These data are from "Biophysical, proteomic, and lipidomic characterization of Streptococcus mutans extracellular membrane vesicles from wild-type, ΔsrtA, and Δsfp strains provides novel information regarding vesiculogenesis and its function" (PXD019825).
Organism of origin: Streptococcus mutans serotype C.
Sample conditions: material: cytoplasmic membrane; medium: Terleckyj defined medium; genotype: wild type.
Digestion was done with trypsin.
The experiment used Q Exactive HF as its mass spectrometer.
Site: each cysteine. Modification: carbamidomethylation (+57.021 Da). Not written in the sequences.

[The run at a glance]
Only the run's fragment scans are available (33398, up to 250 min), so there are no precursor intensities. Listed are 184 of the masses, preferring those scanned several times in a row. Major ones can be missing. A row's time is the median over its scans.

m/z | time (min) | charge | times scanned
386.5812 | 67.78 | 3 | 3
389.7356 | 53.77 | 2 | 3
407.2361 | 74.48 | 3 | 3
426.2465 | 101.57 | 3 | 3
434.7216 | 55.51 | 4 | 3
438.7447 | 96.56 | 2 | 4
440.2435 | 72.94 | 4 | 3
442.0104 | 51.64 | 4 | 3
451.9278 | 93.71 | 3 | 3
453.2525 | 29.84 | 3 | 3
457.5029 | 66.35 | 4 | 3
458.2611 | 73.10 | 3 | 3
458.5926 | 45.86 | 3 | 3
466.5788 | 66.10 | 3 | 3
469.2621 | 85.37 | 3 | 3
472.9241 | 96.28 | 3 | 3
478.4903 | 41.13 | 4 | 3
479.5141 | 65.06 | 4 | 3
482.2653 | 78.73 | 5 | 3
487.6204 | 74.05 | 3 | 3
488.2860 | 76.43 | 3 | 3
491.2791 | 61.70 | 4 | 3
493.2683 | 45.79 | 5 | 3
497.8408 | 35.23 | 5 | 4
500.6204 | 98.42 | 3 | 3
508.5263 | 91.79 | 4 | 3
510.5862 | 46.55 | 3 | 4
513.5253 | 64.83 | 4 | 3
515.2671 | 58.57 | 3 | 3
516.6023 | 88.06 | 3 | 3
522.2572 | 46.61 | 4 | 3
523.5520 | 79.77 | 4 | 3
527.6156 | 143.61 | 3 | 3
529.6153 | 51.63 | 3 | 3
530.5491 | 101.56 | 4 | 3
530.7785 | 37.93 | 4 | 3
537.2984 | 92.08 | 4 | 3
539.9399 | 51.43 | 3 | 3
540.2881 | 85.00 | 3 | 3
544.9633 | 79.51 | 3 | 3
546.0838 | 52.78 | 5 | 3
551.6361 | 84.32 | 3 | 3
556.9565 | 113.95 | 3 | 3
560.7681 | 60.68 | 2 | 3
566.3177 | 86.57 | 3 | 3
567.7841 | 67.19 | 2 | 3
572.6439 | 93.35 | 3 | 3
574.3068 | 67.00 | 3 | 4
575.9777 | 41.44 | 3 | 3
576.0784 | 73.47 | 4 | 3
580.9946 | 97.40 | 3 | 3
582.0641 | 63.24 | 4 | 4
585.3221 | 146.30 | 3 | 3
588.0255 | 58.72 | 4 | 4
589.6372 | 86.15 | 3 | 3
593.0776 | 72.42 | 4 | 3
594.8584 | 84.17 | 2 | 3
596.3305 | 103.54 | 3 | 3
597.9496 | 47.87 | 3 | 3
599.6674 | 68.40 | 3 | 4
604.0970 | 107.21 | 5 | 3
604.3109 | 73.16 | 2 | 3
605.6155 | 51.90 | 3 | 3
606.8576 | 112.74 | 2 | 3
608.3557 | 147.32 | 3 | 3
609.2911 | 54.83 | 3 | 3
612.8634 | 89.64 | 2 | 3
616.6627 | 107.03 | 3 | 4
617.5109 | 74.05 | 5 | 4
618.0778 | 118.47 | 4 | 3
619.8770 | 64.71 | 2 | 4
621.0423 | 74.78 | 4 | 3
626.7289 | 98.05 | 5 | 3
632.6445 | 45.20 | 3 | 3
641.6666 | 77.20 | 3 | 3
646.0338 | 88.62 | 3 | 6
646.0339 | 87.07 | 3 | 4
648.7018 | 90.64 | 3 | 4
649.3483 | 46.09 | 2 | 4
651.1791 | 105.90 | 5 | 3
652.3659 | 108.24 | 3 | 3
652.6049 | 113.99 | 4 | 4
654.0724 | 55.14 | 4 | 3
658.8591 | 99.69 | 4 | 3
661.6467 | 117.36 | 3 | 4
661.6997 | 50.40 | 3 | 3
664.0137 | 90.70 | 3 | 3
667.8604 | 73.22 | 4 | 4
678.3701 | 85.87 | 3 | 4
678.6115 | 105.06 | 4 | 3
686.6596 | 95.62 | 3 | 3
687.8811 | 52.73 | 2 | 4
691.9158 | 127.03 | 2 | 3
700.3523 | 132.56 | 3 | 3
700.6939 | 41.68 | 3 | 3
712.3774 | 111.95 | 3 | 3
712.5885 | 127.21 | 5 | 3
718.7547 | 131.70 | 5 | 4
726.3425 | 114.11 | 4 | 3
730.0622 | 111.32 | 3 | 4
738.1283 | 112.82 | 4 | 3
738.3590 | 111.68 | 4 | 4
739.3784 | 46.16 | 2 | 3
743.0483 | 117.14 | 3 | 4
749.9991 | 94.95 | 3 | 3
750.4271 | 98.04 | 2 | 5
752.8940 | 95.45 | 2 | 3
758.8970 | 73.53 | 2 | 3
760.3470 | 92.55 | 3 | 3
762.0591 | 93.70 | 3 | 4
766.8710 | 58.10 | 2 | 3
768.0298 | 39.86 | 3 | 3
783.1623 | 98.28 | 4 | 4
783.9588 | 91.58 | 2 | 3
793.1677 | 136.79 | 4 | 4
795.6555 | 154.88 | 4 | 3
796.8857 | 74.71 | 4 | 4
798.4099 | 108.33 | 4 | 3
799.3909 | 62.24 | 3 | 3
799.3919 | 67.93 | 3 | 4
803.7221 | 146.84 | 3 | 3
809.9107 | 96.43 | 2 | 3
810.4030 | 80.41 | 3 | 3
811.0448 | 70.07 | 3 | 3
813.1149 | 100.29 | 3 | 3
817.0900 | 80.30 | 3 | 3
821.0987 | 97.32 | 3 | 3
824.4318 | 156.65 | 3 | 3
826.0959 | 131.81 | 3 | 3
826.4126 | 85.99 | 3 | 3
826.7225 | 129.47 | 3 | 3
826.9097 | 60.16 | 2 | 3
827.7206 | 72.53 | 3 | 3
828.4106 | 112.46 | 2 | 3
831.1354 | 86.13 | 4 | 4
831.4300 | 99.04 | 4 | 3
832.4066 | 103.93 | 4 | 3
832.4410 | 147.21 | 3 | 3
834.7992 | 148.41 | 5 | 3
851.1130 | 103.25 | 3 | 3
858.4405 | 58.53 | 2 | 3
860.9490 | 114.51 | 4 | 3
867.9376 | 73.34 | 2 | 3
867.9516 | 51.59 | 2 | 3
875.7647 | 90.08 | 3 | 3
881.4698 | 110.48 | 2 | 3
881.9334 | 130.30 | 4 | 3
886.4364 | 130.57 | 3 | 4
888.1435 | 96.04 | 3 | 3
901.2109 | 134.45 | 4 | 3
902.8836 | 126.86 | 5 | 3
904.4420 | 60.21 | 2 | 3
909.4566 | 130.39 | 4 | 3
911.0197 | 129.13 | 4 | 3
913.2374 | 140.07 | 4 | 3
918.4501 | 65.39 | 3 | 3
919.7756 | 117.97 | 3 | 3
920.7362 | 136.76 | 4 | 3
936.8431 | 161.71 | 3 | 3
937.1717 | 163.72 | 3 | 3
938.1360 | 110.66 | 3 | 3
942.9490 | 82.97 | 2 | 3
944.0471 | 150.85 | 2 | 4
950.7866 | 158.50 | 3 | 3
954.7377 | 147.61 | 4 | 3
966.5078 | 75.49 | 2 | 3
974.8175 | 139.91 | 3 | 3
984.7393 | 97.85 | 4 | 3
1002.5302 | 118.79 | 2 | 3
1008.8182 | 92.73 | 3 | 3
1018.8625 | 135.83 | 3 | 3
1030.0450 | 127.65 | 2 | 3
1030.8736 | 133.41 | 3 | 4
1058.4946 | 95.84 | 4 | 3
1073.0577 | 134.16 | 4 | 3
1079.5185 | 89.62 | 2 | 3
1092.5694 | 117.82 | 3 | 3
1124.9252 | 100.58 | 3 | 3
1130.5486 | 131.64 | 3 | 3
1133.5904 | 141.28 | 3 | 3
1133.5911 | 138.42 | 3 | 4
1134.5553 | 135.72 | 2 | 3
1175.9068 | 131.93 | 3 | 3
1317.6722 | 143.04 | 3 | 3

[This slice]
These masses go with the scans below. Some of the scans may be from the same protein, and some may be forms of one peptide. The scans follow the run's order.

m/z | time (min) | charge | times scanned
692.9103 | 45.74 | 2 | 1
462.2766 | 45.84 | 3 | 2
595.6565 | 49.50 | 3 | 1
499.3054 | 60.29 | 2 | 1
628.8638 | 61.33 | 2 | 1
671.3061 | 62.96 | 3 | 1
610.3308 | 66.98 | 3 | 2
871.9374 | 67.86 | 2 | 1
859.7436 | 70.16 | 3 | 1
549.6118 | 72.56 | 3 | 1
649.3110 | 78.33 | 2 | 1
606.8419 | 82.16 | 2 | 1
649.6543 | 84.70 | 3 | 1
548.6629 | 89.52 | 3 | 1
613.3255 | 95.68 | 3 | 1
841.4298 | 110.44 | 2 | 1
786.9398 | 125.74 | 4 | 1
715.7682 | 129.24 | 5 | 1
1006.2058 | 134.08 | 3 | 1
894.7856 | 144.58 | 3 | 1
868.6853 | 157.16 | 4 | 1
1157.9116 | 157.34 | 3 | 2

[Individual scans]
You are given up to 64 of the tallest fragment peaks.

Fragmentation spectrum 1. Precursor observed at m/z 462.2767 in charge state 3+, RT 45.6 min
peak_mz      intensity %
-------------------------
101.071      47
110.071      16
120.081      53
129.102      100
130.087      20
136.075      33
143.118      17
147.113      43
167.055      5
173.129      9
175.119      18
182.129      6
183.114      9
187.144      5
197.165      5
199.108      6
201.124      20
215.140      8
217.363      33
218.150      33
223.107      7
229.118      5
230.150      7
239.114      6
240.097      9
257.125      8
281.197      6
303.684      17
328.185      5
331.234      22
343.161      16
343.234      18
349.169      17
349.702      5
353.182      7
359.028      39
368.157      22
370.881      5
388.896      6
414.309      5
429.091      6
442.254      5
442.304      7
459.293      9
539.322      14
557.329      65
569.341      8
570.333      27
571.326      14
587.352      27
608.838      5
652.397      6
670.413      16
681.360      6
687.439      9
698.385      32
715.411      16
Putative IDs: {"KTLVDLQQQLAK": 0.99}
Source protein: Cytidylate kinase (cmk, Q8DV23)
Fragment assignments: y1 (147.11), y2 (218.15), y3 (331.23), y4 (459.29), y5 (587.35), y6 (715.41), b2 (230.15), b3 (343.23), b4 (442.30), b5 (557.33), b6 (670.41), y1-H2O (129.10), y1-NH3 (130.09), y2-NH3 (201.12), y6-NH3 (698.39), y10-H2O^2 (569.34), b5-H2O (539.32), a4 (414.31), int LVD (328.19), Imm-Q (101.07)

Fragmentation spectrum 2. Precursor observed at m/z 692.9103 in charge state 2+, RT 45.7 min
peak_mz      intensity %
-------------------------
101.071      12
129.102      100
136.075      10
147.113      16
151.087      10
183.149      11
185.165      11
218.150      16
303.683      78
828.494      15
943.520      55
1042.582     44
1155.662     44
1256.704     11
Putative IDs: {"KTLVDLQQQLAK": 0.99}
Source protein: Cytidylate kinase (cmk, Q8DV23)
Fragment assignments: y1 (147.11), y2 (218.15), y7 (828.49), y8 (943.52), y9 (1042.58), y10 (1155.66), y11 (1256.70), y1-H2O (129.10), Imm-Q (101.07)

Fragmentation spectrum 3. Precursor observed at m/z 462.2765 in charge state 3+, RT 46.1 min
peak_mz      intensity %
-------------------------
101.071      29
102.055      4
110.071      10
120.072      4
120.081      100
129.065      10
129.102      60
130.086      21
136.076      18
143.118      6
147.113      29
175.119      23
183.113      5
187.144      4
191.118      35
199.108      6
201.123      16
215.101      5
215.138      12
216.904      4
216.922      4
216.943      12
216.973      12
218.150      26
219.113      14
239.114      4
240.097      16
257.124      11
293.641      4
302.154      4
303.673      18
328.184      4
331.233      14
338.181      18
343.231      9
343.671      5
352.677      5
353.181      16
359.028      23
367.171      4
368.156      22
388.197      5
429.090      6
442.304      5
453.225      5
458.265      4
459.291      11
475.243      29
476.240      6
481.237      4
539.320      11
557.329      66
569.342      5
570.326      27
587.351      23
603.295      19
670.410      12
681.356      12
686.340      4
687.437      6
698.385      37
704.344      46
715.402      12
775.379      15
The same precursor as scan 1. Shared peaks include scan 1's b5, b6, y1, y2, y3, y4, y5 and y6.
Putative IDs: {"KTLVDLQQQLAK": 0.99}
Source protein: Cytidylate kinase (cmk, Q8DV23)
Fragment assignments: y1 (147.11), y2 (218.15), y3 (331.23), y4 (459.29), y5 (587.35), y6 (715.40), b3 (343.23), b4 (442.30), b5 (557.33), b6 (670.41), y1-H2O (129.10), y1-NH3 (130.09), y2-NH3 (201.12), y5-NH3 (570.33), y6-NH3 (698.39), y10-H2O^2 (569.34), b5-H2O (539.32), int LVD (328.18), Imm-Q (101.07)

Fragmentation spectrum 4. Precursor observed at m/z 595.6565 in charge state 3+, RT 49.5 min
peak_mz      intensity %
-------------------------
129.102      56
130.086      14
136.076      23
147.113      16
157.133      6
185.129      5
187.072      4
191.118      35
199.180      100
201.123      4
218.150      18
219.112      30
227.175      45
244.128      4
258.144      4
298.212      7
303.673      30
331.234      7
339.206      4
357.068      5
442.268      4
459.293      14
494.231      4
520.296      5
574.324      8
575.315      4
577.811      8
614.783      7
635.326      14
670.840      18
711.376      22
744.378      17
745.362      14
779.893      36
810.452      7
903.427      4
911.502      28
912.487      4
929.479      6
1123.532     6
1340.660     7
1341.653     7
Putative IDs: {"LLAFADDKTVHDQLAK": 0.99}
Source protein: Alpha-1,4 glucan phosphorylase (glgP, A0AAX1K2T9)
Fragment assignments: y1 (147.11), y2 (218.15), y3 (331.23), y4 (459.29), y5 (574.32), y6 (711.38), y7 (810.45), y8 (911.50), y9^2 (520.30), y10^2 (577.81), y11^2 (635.33), y12 (1340.66), y12^2 (670.84), y13^2 (744.38), y14^2 (779.89), b2 (227.18), b3 (298.21), y1-H2O (129.10), y1-NH3 (130.09), y2-NH3 (201.12), y4-NH3 (442.27), a2 (199.18), int LA-CO (157.13), int LA (185.13), int AD (187.07), int AF-CO (191.12), int AF (219.11), int DK (244.13), y12 M+1 (1341.65)

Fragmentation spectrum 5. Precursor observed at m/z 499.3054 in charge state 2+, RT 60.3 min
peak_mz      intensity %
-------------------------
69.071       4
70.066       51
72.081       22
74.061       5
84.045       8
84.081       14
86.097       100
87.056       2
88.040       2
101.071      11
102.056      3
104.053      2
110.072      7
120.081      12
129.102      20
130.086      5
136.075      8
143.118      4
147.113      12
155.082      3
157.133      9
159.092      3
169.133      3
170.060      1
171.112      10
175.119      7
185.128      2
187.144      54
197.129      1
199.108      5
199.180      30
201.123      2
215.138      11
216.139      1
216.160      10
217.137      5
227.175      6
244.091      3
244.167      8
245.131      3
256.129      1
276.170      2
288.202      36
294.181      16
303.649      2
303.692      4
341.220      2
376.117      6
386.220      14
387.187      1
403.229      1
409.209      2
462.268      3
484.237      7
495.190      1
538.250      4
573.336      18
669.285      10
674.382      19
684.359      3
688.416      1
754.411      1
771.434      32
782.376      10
Putative IDs: {"IIPTGIDLR": 0.99}
Source protein: Glycosyltransferase family 4 protein (IGS65_000795, A0AAX1K3J6)
Fragment assignments: y1 (175.12), y2 (288.20), y3 (403.23), y5 (573.34), y6 (674.38), y7 (771.43), y7^2 (386.22), b2 (227.18), y7-NH3 (754.41), a2 (199.18), int GI-CO (143.12), int GI (171.11), int PT (199.11), int PTG (256.13), int TGID (387.19), int PTGID (484.24), Imm-P (70.07), Imm-T (74.06), Imm-L/I (86.10), Imm-D (88.04)

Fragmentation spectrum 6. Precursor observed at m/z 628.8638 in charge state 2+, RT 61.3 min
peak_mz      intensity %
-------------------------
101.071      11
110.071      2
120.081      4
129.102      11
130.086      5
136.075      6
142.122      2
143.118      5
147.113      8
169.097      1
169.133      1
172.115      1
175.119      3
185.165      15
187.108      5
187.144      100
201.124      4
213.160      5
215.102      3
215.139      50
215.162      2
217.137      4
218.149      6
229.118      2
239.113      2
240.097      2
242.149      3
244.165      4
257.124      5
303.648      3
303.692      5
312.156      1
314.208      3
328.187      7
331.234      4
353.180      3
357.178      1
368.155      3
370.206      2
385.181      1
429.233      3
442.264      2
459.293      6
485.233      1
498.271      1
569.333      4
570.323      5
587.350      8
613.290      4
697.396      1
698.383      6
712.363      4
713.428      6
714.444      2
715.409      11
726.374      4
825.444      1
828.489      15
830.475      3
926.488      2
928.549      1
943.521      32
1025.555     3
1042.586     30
Relative to scan 2, the neutral mass is about 128.09 Da lighter. Recurring here: that scan's y1, y2, y7, y8 and y9.
Putative IDs: {"TLVDLQQQLAK": 0.99}
Source protein: Cytidylate kinase (cmk, Q8DV23)
Fragment assignments: y1 (147.11), y2 (218.15), y3 (331.23), y4 (459.29), y5 (587.35), y6 (715.41), y7 (828.49), y8 (943.52), y9 (1042.59), b2 (215.14), b3 (314.21), b4 (429.23), b8 (926.49), y1-H2O (129.10), y1-NH3 (130.09), y2-NH3 (201.12), y4-NH3 (442.26), y5-NH3 (570.32), y6-NH3 (698.38), y9-NH3 (1025.56), y10-H2O^2 (569.33), a2 (187.14), int LV-CO (185.17), int VD-CO (187.11), int LV (213.16), int VD (215.10), int DL (229.12), int LQ (242.15), int QQ (257.12), int LVD (328.19), int DLQ (357.18), int LQQ (370.21), int QQQ (385.18), int DLQQ (485.23), Imm-Q (101.07)

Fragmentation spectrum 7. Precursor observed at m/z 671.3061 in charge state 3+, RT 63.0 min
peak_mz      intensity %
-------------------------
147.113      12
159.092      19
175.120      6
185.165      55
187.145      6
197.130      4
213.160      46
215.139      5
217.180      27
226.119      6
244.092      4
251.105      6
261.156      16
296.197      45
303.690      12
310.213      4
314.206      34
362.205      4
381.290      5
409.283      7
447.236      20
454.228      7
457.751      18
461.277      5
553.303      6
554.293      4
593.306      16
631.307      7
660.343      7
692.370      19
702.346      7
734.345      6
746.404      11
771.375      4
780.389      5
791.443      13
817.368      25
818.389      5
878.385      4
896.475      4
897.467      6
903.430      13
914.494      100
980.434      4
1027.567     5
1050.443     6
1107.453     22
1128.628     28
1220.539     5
Putative IDs: {"KEEMLADYEDQNVWNK": 0.99}
Source protein: Alpha-1,4 glucan phosphorylase (glgP, A0AAX1K2T9)
Fragment assignments: y1 (147.11), y2 (261.16), y3 (447.24), y5 (660.34), y7 (903.43), b5 (631.31), b6 (702.35), b7 (817.37), b8 (980.43), y6-NH3 (771.38), b4-NH3^2 (251.11), Imm-W (159.09)
Looks chimeric with: VITLPAGVEVTNK [z=2] - b2 (213.16), b3 (314.21), y3 (362.21), y7 (746.40), y9 (914.49), y10 (1027.57), y11 (1128.63)

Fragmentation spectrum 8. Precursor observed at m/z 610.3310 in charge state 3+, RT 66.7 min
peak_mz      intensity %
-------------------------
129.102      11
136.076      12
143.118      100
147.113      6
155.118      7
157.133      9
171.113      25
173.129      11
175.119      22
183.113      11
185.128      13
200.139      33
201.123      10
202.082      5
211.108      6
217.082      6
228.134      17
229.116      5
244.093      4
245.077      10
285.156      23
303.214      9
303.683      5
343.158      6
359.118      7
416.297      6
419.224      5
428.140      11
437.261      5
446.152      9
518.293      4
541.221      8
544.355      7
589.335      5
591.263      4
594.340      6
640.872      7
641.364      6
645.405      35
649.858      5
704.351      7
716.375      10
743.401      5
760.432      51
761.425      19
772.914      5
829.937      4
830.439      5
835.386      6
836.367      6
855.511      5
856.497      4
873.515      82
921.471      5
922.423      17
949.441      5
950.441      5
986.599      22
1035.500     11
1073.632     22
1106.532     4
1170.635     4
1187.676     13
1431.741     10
Putative IDs: {"GINLDENSIIDTQIKR": 0.99}
Source protein: Alpha-1,4 glucan phosphorylase (glgP, A0AAX1K2T9)
Fragment assignments: y1 (175.12), y2 (303.21), y3 (416.30), y4 (544.36), y5 (645.41), y6 (760.43), y7 (873.52), y7^2 (437.26), y8 (986.60), y9 (1073.63), y10 (1187.68), y10^2 (594.34), y12 (1431.74), y12^2 (716.38), y13^2 (772.91), y14^2 (829.94), b2 (171.11), b3 (285.16), y3-NH3^2 (200.14), y6-NH3 (743.40), y7-H2O (855.51), y11-H2O^2 (649.86), a2 (143.12), int SI-CO (173.13), int SI-H2O (183.11), int SI (201.12), int NS (202.08), int DT (217.08), int IN (228.13), int LD (229.12), int EN (244.09), int DE (245.08), int DEN (359.12), int DENS (446.15), y14^2 M+1 (830.44)

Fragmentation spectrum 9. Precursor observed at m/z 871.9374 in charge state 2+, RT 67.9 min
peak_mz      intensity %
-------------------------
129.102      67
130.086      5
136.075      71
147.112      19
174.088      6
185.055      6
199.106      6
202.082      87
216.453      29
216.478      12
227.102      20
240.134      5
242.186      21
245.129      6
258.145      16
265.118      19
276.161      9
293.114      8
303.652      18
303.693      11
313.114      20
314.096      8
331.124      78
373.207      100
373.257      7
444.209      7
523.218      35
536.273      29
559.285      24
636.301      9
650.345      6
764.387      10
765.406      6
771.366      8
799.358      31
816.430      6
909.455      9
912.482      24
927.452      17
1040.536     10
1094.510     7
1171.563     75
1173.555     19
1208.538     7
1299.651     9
Putative IDs: {"NSELKPFYDIYPEK": 0.99}
Source protein: Alpha-1,4 glucan phosphorylase (glgP, A0AAX1K2T9)
Fragment assignments: y1 (147.11), y3 (373.21), y4 (536.27), y6 (764.39), y7 (927.45), y9 (1171.56), y10 (1299.65), y10^2 (650.35), b2 (202.08), b3 (331.12), b4 (444.21), b7 (816.43), b9 (1094.51), y1-H2O (129.10), y1-NH3 (130.09), y2-H2O (258.15), b2-NH3 (185.06), b3-H2O (313.11), b3-NH3 (314.10), a2 (174.09), int PE-CO (199.11), int PE (227.10), int LK (242.19), int PF (245.13), int PFYD (523.22), int PFYDI (636.30), Imm-Y (136.08)

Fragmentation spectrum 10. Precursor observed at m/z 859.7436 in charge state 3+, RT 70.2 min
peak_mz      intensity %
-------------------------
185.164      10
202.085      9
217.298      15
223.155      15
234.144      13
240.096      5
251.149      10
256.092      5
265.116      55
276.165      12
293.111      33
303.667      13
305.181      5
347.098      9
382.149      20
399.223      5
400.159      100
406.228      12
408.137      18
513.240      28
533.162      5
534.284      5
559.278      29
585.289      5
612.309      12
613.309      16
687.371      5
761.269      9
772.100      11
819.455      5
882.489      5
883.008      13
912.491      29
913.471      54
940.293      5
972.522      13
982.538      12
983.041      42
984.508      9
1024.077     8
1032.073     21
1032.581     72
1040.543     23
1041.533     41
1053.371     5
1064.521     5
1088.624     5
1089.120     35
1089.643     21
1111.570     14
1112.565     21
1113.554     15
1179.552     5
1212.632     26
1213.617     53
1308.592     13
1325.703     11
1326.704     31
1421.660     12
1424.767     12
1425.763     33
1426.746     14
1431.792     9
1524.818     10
Putative IDs: {"YEDCADADLVVITAGAPQKPGETR selected as M+1": 0.90}
Source protein: L-lactate dehydrogenase (ldh, P26283)
Fragment assignments: y2 (276.17), y5 (559.28), y6 (687.37), y8 (912.49), y10 (1040.54), y11 (1111.57), y12 (1212.63), y13 (1325.70), y14 (1424.77), b2 (293.11), b3 (408.14), b8 (940.29), b9 (1053.37), a2 (265.12), int DCA (347.10), int ADLV (399.22), y11 M+1 (1112.57), y13 M+1 (1326.70), y14 M+1 (1425.76)
Looks chimeric with: DFHIVAETGIHARPATLLVQTASK [z=3] - y2 (234.14), y3 (305.18), b3 (400.16), y4 (406.23), b4 (513.24), y5 (534.28), b5 (612.31)

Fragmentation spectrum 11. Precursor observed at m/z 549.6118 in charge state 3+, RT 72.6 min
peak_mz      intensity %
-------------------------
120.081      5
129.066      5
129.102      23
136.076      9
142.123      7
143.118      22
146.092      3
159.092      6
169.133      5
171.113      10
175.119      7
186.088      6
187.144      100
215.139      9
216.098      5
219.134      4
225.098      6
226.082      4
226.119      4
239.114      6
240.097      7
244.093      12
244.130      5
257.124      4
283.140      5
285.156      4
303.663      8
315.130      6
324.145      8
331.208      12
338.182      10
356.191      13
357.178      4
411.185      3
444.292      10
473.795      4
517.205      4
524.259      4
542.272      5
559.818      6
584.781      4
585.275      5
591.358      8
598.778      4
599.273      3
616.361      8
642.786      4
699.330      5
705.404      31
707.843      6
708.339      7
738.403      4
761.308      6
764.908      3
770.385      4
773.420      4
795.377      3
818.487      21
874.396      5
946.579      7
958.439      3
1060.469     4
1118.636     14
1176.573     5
Putative IDs: {"TIQQYDKDIWHSL": 0.99}
Source protein: Alpha-1,4 glucan phosphorylase (glgP, A0AAX1K2T9)
Fragment assignments: y2 (219.13), y3 (356.19), y4 (542.27), y6 (770.39), y9 (1176.57), b2 (215.14), y3-H2O (338.18), y4-H2O (524.26), y11-H2O^2 (707.84), y11-NH3^2 (708.34), a2 (187.14), Imm-Y (136.08), Imm-W (159.09)
Looks chimeric with: VANELGDKINFLGVR [z=3] - b2 (171.11), y1 (175.12), b3 (285.16), y3 (331.21), y4 (444.29), y5 (591.36), b7 (699.33), y6 (705.40), y7 (818.49), y8 (946.58), y10 (1118.64)

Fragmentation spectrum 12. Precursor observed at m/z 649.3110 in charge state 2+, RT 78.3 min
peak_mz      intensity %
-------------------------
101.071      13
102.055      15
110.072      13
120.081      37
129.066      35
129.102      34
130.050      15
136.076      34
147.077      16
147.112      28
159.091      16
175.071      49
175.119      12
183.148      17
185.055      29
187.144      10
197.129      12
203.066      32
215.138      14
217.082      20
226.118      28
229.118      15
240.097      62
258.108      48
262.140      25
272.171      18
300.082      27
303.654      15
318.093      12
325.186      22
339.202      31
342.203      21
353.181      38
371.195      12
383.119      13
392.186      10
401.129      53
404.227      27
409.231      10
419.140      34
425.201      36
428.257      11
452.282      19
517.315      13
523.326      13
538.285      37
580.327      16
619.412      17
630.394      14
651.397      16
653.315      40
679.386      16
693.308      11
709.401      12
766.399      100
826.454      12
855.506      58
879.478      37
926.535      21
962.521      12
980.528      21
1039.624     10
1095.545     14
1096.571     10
Putative IDs: {"DSDTIIDLYDK": 0.99}
Source protein: Alpha-1,4 glucan phosphorylase (glgP, A0AAX1K2T9)
Fragment assignments: y1 (147.11), y2 (262.14), y3 (425.20), y4 (538.29), y5 (653.32), y6 (766.40), y7 (879.48), y8 (980.53), y9 (1095.55), b2 (203.07), b3 (318.09), b4 (419.14), y1-H2O (129.10), y8-H2O (962.52), b2-H2O (185.06), b3-H2O (300.08), b4-H2O (401.13), a2 (175.07), int TI-CO (187.14), int TI-H2O (197.13), int TI (215.14), int DT (217.08), int ID (229.12), int IID (342.20), Imm-Y (136.08)
Looks chimeric with: EQIAPQLLWAK [z=2] - b2 (258.11), b3 (371.20), y3 (404.23), y4 (517.32), y5 (630.39), y7 (855.51), y9 (1039.62)

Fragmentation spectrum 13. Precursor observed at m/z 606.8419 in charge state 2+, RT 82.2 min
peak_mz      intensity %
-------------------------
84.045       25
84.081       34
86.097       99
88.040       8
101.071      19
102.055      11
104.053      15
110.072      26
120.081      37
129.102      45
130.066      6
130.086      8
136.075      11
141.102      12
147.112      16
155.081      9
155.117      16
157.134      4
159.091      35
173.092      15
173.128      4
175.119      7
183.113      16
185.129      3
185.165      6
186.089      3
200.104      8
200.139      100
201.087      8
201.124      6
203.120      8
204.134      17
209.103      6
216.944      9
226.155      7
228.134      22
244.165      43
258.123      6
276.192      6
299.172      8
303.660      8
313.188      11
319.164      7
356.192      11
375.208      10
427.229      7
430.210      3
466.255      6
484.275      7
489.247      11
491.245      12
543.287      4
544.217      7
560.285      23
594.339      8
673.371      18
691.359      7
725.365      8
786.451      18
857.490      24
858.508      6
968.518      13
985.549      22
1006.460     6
Putative IDs: {"NIQALLANMPK": 0.99}
Source protein: Glycosyltransferase family 4 protein (IGS65_000795, A0AAX1K3J6)
Fragment assignments: y1 (147.11), y2 (244.17), y3 (375.21), y4 (489.25), y5 (560.29), y6 (673.37), y7 (786.45), y8 (857.49), y9 (985.55), b2 (228.13), b3 (356.19), b4 (427.23), y1-H2O (129.10), y1-NH3 (130.09), y2-H2O (226.16), y9-NH3 (968.52), a2 (200.14), int AL-CO (157.13), int AL (185.13), int AN (186.09), int QA (200.10), int LAN (299.17), int IQA (313.19), int LANM (430.21), Imm-Q-NH3 (84.05), Imm-K-NH3 (84.08), Imm-L/I (86.10), Imm-Q (101.07), Imm-M (104.05)

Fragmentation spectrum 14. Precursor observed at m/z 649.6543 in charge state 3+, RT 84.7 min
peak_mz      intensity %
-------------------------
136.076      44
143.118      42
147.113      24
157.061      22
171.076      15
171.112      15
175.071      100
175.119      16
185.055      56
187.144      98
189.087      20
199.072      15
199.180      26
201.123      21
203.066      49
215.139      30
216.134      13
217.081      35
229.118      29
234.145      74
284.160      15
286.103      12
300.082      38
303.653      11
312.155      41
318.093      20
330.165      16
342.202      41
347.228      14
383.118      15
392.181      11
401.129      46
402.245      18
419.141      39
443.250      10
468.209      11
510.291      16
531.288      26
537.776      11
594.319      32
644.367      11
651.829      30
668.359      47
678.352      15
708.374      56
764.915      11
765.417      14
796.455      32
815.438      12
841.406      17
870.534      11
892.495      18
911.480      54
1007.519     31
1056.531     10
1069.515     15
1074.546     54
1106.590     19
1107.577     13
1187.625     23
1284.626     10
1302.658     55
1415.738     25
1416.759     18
Putative IDs: unidentified

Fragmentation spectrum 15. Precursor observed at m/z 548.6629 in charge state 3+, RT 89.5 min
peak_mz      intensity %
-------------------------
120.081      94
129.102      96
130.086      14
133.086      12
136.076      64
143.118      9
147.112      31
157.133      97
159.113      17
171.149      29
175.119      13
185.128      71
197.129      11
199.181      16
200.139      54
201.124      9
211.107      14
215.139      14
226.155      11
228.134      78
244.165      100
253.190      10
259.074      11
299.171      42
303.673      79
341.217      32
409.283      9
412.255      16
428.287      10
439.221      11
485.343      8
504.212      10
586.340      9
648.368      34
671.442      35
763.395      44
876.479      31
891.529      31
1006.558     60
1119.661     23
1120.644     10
Putative IDs: {"IALNLLDGYSVKIPK": 0.99}
Source protein: Glycosyltransferase family 4 protein (IGS65_000795, A0AAX1K3J6)
Fragment assignments: y1 (147.11), y2 (244.17), y4 (485.34), y6 (671.44), y8 (891.53), y9 (1006.56), b2 (185.13), b4 (412.26), y1-H2O (129.10), y1-NH3 (130.09), y2-H2O (226.16), a2 (157.13), int LN-CO (200.14), int LN (228.13), int ALN (299.17), int LNL (341.22), int SVKI (428.29), Imm-Y (136.08)

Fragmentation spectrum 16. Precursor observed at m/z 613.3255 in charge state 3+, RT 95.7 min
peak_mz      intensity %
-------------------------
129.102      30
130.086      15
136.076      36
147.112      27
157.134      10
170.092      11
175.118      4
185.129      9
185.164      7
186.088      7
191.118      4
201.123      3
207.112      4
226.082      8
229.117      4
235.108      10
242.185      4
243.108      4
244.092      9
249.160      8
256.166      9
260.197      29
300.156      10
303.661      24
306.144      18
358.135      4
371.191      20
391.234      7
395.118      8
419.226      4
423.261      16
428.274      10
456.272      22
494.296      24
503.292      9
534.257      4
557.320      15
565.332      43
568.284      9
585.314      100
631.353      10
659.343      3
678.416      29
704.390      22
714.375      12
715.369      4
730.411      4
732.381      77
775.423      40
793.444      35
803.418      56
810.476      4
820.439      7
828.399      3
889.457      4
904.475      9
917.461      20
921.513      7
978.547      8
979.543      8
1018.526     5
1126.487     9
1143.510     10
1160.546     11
Putative IDs: {"RWLEFANQDLAAYIK": 0.99}
Source protein: Alpha-1,4 glucan phosphorylase (glgP, A0AAX1K2T9)
Fragment assignments: y1 (147.11), y2 (260.20), y3 (423.26), y4 (494.30), y5 (565.33), y6 (678.42), y7 (793.44), b3 (456.27), b4 (585.31), b5 (732.38), b6 (803.42), b7 (917.46), b9 (1160.55), y1-H2O (129.10), y1-NH3 (130.09), y2-H2O (242.19), y8-NH3 (904.48), y9-NH3 (1018.53), b4-NH3 (568.28), b5-H2O (714.38), b9-NH3 (1143.51), a3 (428.27), a4 (557.32), a5 (704.39), a6 (775.42), int LA-CO (157.13), int LA (185.13), int AN (186.09), int DL-CO (201.12), int AY-CO (207.11), int DL (229.12), int AY (235.11), int NQ (243.11), int QD (244.09), int LAA (256.17), int DLA (300.16), int AAY (306.14), int NQD (358.14), int DLAA (371.19), int LAAY (419.23), Imm-Y (136.08)

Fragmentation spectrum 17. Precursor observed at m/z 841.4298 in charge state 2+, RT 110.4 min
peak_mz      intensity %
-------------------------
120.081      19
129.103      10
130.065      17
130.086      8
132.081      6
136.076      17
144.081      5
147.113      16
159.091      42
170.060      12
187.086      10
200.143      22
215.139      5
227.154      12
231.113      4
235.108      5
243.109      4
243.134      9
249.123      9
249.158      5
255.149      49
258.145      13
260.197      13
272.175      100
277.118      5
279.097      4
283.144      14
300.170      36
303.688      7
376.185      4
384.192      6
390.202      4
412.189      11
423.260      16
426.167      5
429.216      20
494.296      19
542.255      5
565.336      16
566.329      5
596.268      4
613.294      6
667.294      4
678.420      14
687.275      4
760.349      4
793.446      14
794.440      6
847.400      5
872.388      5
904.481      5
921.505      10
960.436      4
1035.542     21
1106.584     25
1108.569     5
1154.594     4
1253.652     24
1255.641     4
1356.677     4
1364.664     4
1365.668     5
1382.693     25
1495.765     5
Relative to scan 16, the neutral mass is about 156.11 Da lighter. Recurring here: that scan's y1, y2, y3, y4, y5, y6 and y7. Shifted by that mass: that scan's b3 to 300.17 (b2 here).
Putative IDs: {"WLEFANQDLAAYIK": 0.99}
Source protein: Alpha-1,4 glucan phosphorylase (glgP, A0AAX1K2T9)
Fragment assignments: y1 (147.11), y2 (260.20), y3 (423.26), y4 (494.30), y5 (565.34), y6 (678.42), y7 (793.45), y8 (921.51), y9 (1035.54), y10 (1106.58), y11 (1253.65), y12 (1382.69), y13 (1495.77), b2 (300.17), b3 (429.22), y1-H2O (129.10), y1-NH3 (130.09), y8-NH3 (904.48), y12-NH3 (1365.67), b7-NH3 (872.39), a2 (272.18), int LE-CO (215.14), int AY (235.11), int NQ (243.11), int LE (243.13), int EF-CO (249.12), int EF (277.12), int LEF (390.20), Imm-F (120.08), Imm-Y (136.08), Imm-W (159.09)

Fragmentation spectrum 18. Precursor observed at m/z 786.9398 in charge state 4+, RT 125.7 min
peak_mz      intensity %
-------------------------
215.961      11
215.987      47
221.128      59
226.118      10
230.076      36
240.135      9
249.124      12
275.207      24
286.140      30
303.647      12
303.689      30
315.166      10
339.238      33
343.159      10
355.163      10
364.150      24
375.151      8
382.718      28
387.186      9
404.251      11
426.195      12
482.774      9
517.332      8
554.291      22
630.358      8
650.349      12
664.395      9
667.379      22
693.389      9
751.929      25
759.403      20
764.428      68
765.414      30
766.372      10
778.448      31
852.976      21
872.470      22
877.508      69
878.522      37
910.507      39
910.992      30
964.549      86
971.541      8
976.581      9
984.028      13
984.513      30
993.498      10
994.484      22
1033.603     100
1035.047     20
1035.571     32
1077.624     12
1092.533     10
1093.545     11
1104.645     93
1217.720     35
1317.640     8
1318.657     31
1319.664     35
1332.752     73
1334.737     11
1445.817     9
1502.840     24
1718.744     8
Putative IDs: {"ISPLKPAADAITFDTTGIDIAGVVNFIEKK": 0.90}
Source protein: Cytidylate kinase (cmk, Q8DV23)
Fragment assignments: y2 (275.21), y3 (404.25), y4 (517.33), y5 (664.40), y6 (778.45), y7 (877.51), y8 (976.58), y9 (1033.60), y10 (1104.65), y11 (1217.72), y12 (1332.75), y13 (1445.82), y14 (1502.84), y14^2 (751.93), y16^2 (852.98), y17^2 (910.51), y18^2 (984.03), b10 (964.55), b10^2 (482.77), b11 (1077.62), int TF-CO (221.13), int PAA (240.14), int TF (249.12), int GID (286.14), int PLK (339.24), int PAAD (355.16), int TFD (364.15), int DTTG (375.15), int TGID (387.19), int PAADA (426.20)

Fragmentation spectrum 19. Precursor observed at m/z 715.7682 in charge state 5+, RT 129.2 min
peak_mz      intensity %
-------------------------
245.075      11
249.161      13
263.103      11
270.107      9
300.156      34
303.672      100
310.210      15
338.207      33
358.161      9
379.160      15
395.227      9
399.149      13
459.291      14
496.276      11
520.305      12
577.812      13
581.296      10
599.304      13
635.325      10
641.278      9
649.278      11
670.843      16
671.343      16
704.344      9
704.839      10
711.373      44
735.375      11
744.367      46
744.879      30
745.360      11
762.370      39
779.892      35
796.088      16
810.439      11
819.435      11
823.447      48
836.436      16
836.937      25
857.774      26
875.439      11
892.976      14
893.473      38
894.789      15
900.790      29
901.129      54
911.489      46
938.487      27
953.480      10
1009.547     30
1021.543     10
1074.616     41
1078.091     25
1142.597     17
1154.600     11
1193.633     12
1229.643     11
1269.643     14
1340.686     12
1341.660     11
Compared with scan 4, this peptide measures about 1789.86 Da heavier. Shared peaks include that scan's y8, y9^2, y10^2, y11^2, y12, y12^2, y13^2 and y14^2.
Putative IDs: {"ELIGEGYLEDATELEKLLAFADDKTVHDQLAK": 0.99}
Source protein: Alpha-1,4 glucan phosphorylase (glgP, A0AAX1K2T9)
Fragment assignments: y4 (459.29), y6 (711.37), y7 (810.44), y8 (911.49), y9^2 (520.31), y10 (1154.60), y10^2 (577.81), y11 (1269.64), y11^2 (635.33), y12 (1340.69), y12^2 (670.84), y13^2 (744.37), y14^2 (779.89), y15^2 (836.44), y16^2 (892.98), y18^2 (1021.54), y19^2 (1078.09), y20^2 (1142.60), y22^3 (819.44), y23^3 (857.77), y24^3 (900.79), y25^3 (938.49), b6 (599.30), b7 (762.37), b8 (875.44), y8-H2O (893.47), y13-H2O^2 (735.38), y24-H2O^2 (1341.66), b3-H2O (338.21), b4-H2O (395.23), b6-H2O (581.30), int ED (245.08), int IGE (300.16), int LED (358.16), y12^2 M+1 (671.34), y15^2 M+1 (836.94), y24^3 M+1 (901.13)

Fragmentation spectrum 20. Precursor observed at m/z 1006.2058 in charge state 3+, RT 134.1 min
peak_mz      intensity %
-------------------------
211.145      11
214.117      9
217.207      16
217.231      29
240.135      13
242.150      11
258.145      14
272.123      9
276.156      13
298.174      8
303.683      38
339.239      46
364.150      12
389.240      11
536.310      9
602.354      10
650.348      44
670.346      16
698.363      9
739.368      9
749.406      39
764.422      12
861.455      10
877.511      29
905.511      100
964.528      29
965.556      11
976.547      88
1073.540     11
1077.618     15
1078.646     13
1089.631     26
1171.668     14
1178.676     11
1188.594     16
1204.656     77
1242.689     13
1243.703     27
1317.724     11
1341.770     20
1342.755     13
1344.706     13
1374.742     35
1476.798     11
Putative IDs: {"ISPLKPAADAITFDTTGIDIAGVVNFIEK": 0.90}
Source protein: Cytidylate kinase (cmk, Q8DV23)
Fragment assignments: y2 (276.16), y3 (389.24), y4 (536.31), y5 (650.35), y6 (749.41), y8 (905.51), y9 (976.55), y10 (1089.63), y11 (1204.66), y12 (1317.72), y13 (1374.74), b3 (298.17), b10 (964.53), b11 (1077.62), b12 (1178.68), y2-H2O (258.15), int PL (211.15), int VN (214.12), int PAA (240.14), int IAG (242.15), int PLK (339.24), int TFD (364.15)

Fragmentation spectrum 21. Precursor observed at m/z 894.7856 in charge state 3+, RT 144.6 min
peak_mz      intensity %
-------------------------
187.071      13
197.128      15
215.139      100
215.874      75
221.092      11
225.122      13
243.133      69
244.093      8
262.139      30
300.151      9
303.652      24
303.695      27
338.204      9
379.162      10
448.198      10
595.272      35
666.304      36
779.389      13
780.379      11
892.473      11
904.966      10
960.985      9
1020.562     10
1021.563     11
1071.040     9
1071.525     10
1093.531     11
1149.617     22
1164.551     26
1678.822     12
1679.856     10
Putative IDs: {"ELIGEGYLEDATELEKLLAFADDK": 0.99}
Source protein: Alpha-1,4 glucan phosphorylase (glgP, A0AAX1K2T9)
Fragment assignments: y2 (262.14), y4 (448.20), y5 (595.27), y6 (666.30), y7 (779.39), y8 (892.47), y9 (1020.56), y10 (1149.62), y15 (1678.82), y17^2 (960.99), y19^2 (1071.04), b2 (243.13), b2-H2O (225.12), b3-H2O (338.20), a2 (215.14), int GE (187.07), int GY (221.09), int GEG (244.09), int IGE (300.15), y9 M+1 (1021.56)

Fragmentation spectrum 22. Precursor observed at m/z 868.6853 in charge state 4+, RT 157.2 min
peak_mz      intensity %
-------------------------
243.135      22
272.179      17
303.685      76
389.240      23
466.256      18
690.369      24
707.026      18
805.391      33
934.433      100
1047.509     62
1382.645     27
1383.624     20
Putative IDs: {"WLEFANQDLAAYIKELIGEGYLEDATELEK": 0.60}
Source protein: Alpha-1,4 glucan phosphorylase (glgP, A0AAX1K2T9), if the peptide is right
Fragment assignments: y3 (389.24), y6 (690.37), y7 (805.39), y8 (934.43), y9 (1047.51), a2 (272.18), int LE (243.14)

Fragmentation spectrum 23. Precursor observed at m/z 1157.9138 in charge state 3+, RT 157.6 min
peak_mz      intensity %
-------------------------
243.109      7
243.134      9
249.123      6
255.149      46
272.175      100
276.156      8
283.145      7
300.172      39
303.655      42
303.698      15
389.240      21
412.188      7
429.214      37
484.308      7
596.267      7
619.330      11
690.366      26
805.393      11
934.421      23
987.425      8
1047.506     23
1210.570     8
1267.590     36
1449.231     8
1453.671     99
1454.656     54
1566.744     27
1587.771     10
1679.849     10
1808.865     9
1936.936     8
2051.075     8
Putative IDs: {"WLEFANQDLAAYIKELIGEGYLEDATELEK": 0.99}
Source protein: Alpha-1,4 glucan phosphorylase (glgP, A0AAX1K2T9)
Fragment assignments: y2 (276.16), y3 (389.24), y5 (619.33), y6 (690.37), y7 (805.39), y8 (934.42), y9 (1047.51), y10 (1210.57), y11 (1267.59), y13 (1453.67), y14 (1566.74), y15 (1679.85), y16 (1808.87), y17 (1936.94), b2 (300.17), b3 (429.21), b8-NH3 (987.43), a2 (272.18), int NQ (243.11), int LE (243.13)

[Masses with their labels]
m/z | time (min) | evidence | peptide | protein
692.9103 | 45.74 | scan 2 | KTLVDLQQQLAK | cmk
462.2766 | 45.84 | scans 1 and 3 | KTLVDLQQQLAK | cmk
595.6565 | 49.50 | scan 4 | LLAFADDKTVHDQLAK | glgP
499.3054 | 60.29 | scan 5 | IIPTGIDLR | Glycosyltransferase family 4 protein (A0AAX1K3J6)
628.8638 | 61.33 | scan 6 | TLVDLQQQLAK | cmk
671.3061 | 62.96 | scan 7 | KEEMLADYEDQNVWNK | glgP
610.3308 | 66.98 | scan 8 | GINLDENSIIDTQIKR | glgP
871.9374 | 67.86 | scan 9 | NSELKPFYDIYPEK | glgP
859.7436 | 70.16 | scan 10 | YEDCADADLVVITAGAPQKPGETR selected as M+1 | ldh
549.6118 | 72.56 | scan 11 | TIQQYDKDIWHSL | glgP
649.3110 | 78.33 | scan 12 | DSDTIIDLYDK | glgP
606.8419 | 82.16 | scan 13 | NIQALLANMPK | Glycosyltransferase family 4 protein (A0AAX1K3J6)
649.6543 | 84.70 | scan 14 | unknown | -
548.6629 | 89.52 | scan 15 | IALNLLDGYSVKIPK | Glycosyltransferase family 4 protein (A0AAX1K3J6)
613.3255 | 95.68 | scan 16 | RWLEFANQDLAAYIK | glgP
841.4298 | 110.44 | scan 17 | WLEFANQDLAAYIK | glgP
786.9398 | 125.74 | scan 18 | ISPLKPAADAITFDTTGIDIAGVVNFIEKK | cmk
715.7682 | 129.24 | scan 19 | ELIGEGYLEDATELEKLLAFADDKTVHDQLAK | glgP
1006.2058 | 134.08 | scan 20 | ISPLKPAADAITFDTTGIDIAGVVNFIEK | cmk
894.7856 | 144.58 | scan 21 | ELIGEGYLEDATELEKLLAFADDK | glgP
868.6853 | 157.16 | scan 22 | WLEFANQDLAAYIKELIGEGYLEDATELEK (uncertain) | glgP, if the peptide is right
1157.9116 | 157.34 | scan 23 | WLEFANQDLAAYIKELIGEGYLEDATELEK | glgP

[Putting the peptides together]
- Scans 1, 2, 3, 6, 18 and 20: 4 peptides of Cytidylate kinase (cmk, Q8DV23). These scans cover residues 111-122 and 190-219 of its 227 residues.
- Scans 4, 7, 8, 9, 11, 12, 16, 17, 19, 21 and 23: 11 peptides of Alpha-1,4 glucan phosphorylase (glgP, A0AAX1K2T9). These scans cover residues 394-407, 419-465, 483-498, 642-652, 714-729 and 746-758 of its 758 residues. Scan 22 may belong here too.
- Scans 5, 13 and 15: 3 peptides of Glycosyltransferase family 4 protein (IGS65_000795, A0AAX1K3J6). These scans cover residues 158-172, 174-182 and 221-231 of its 444 residues.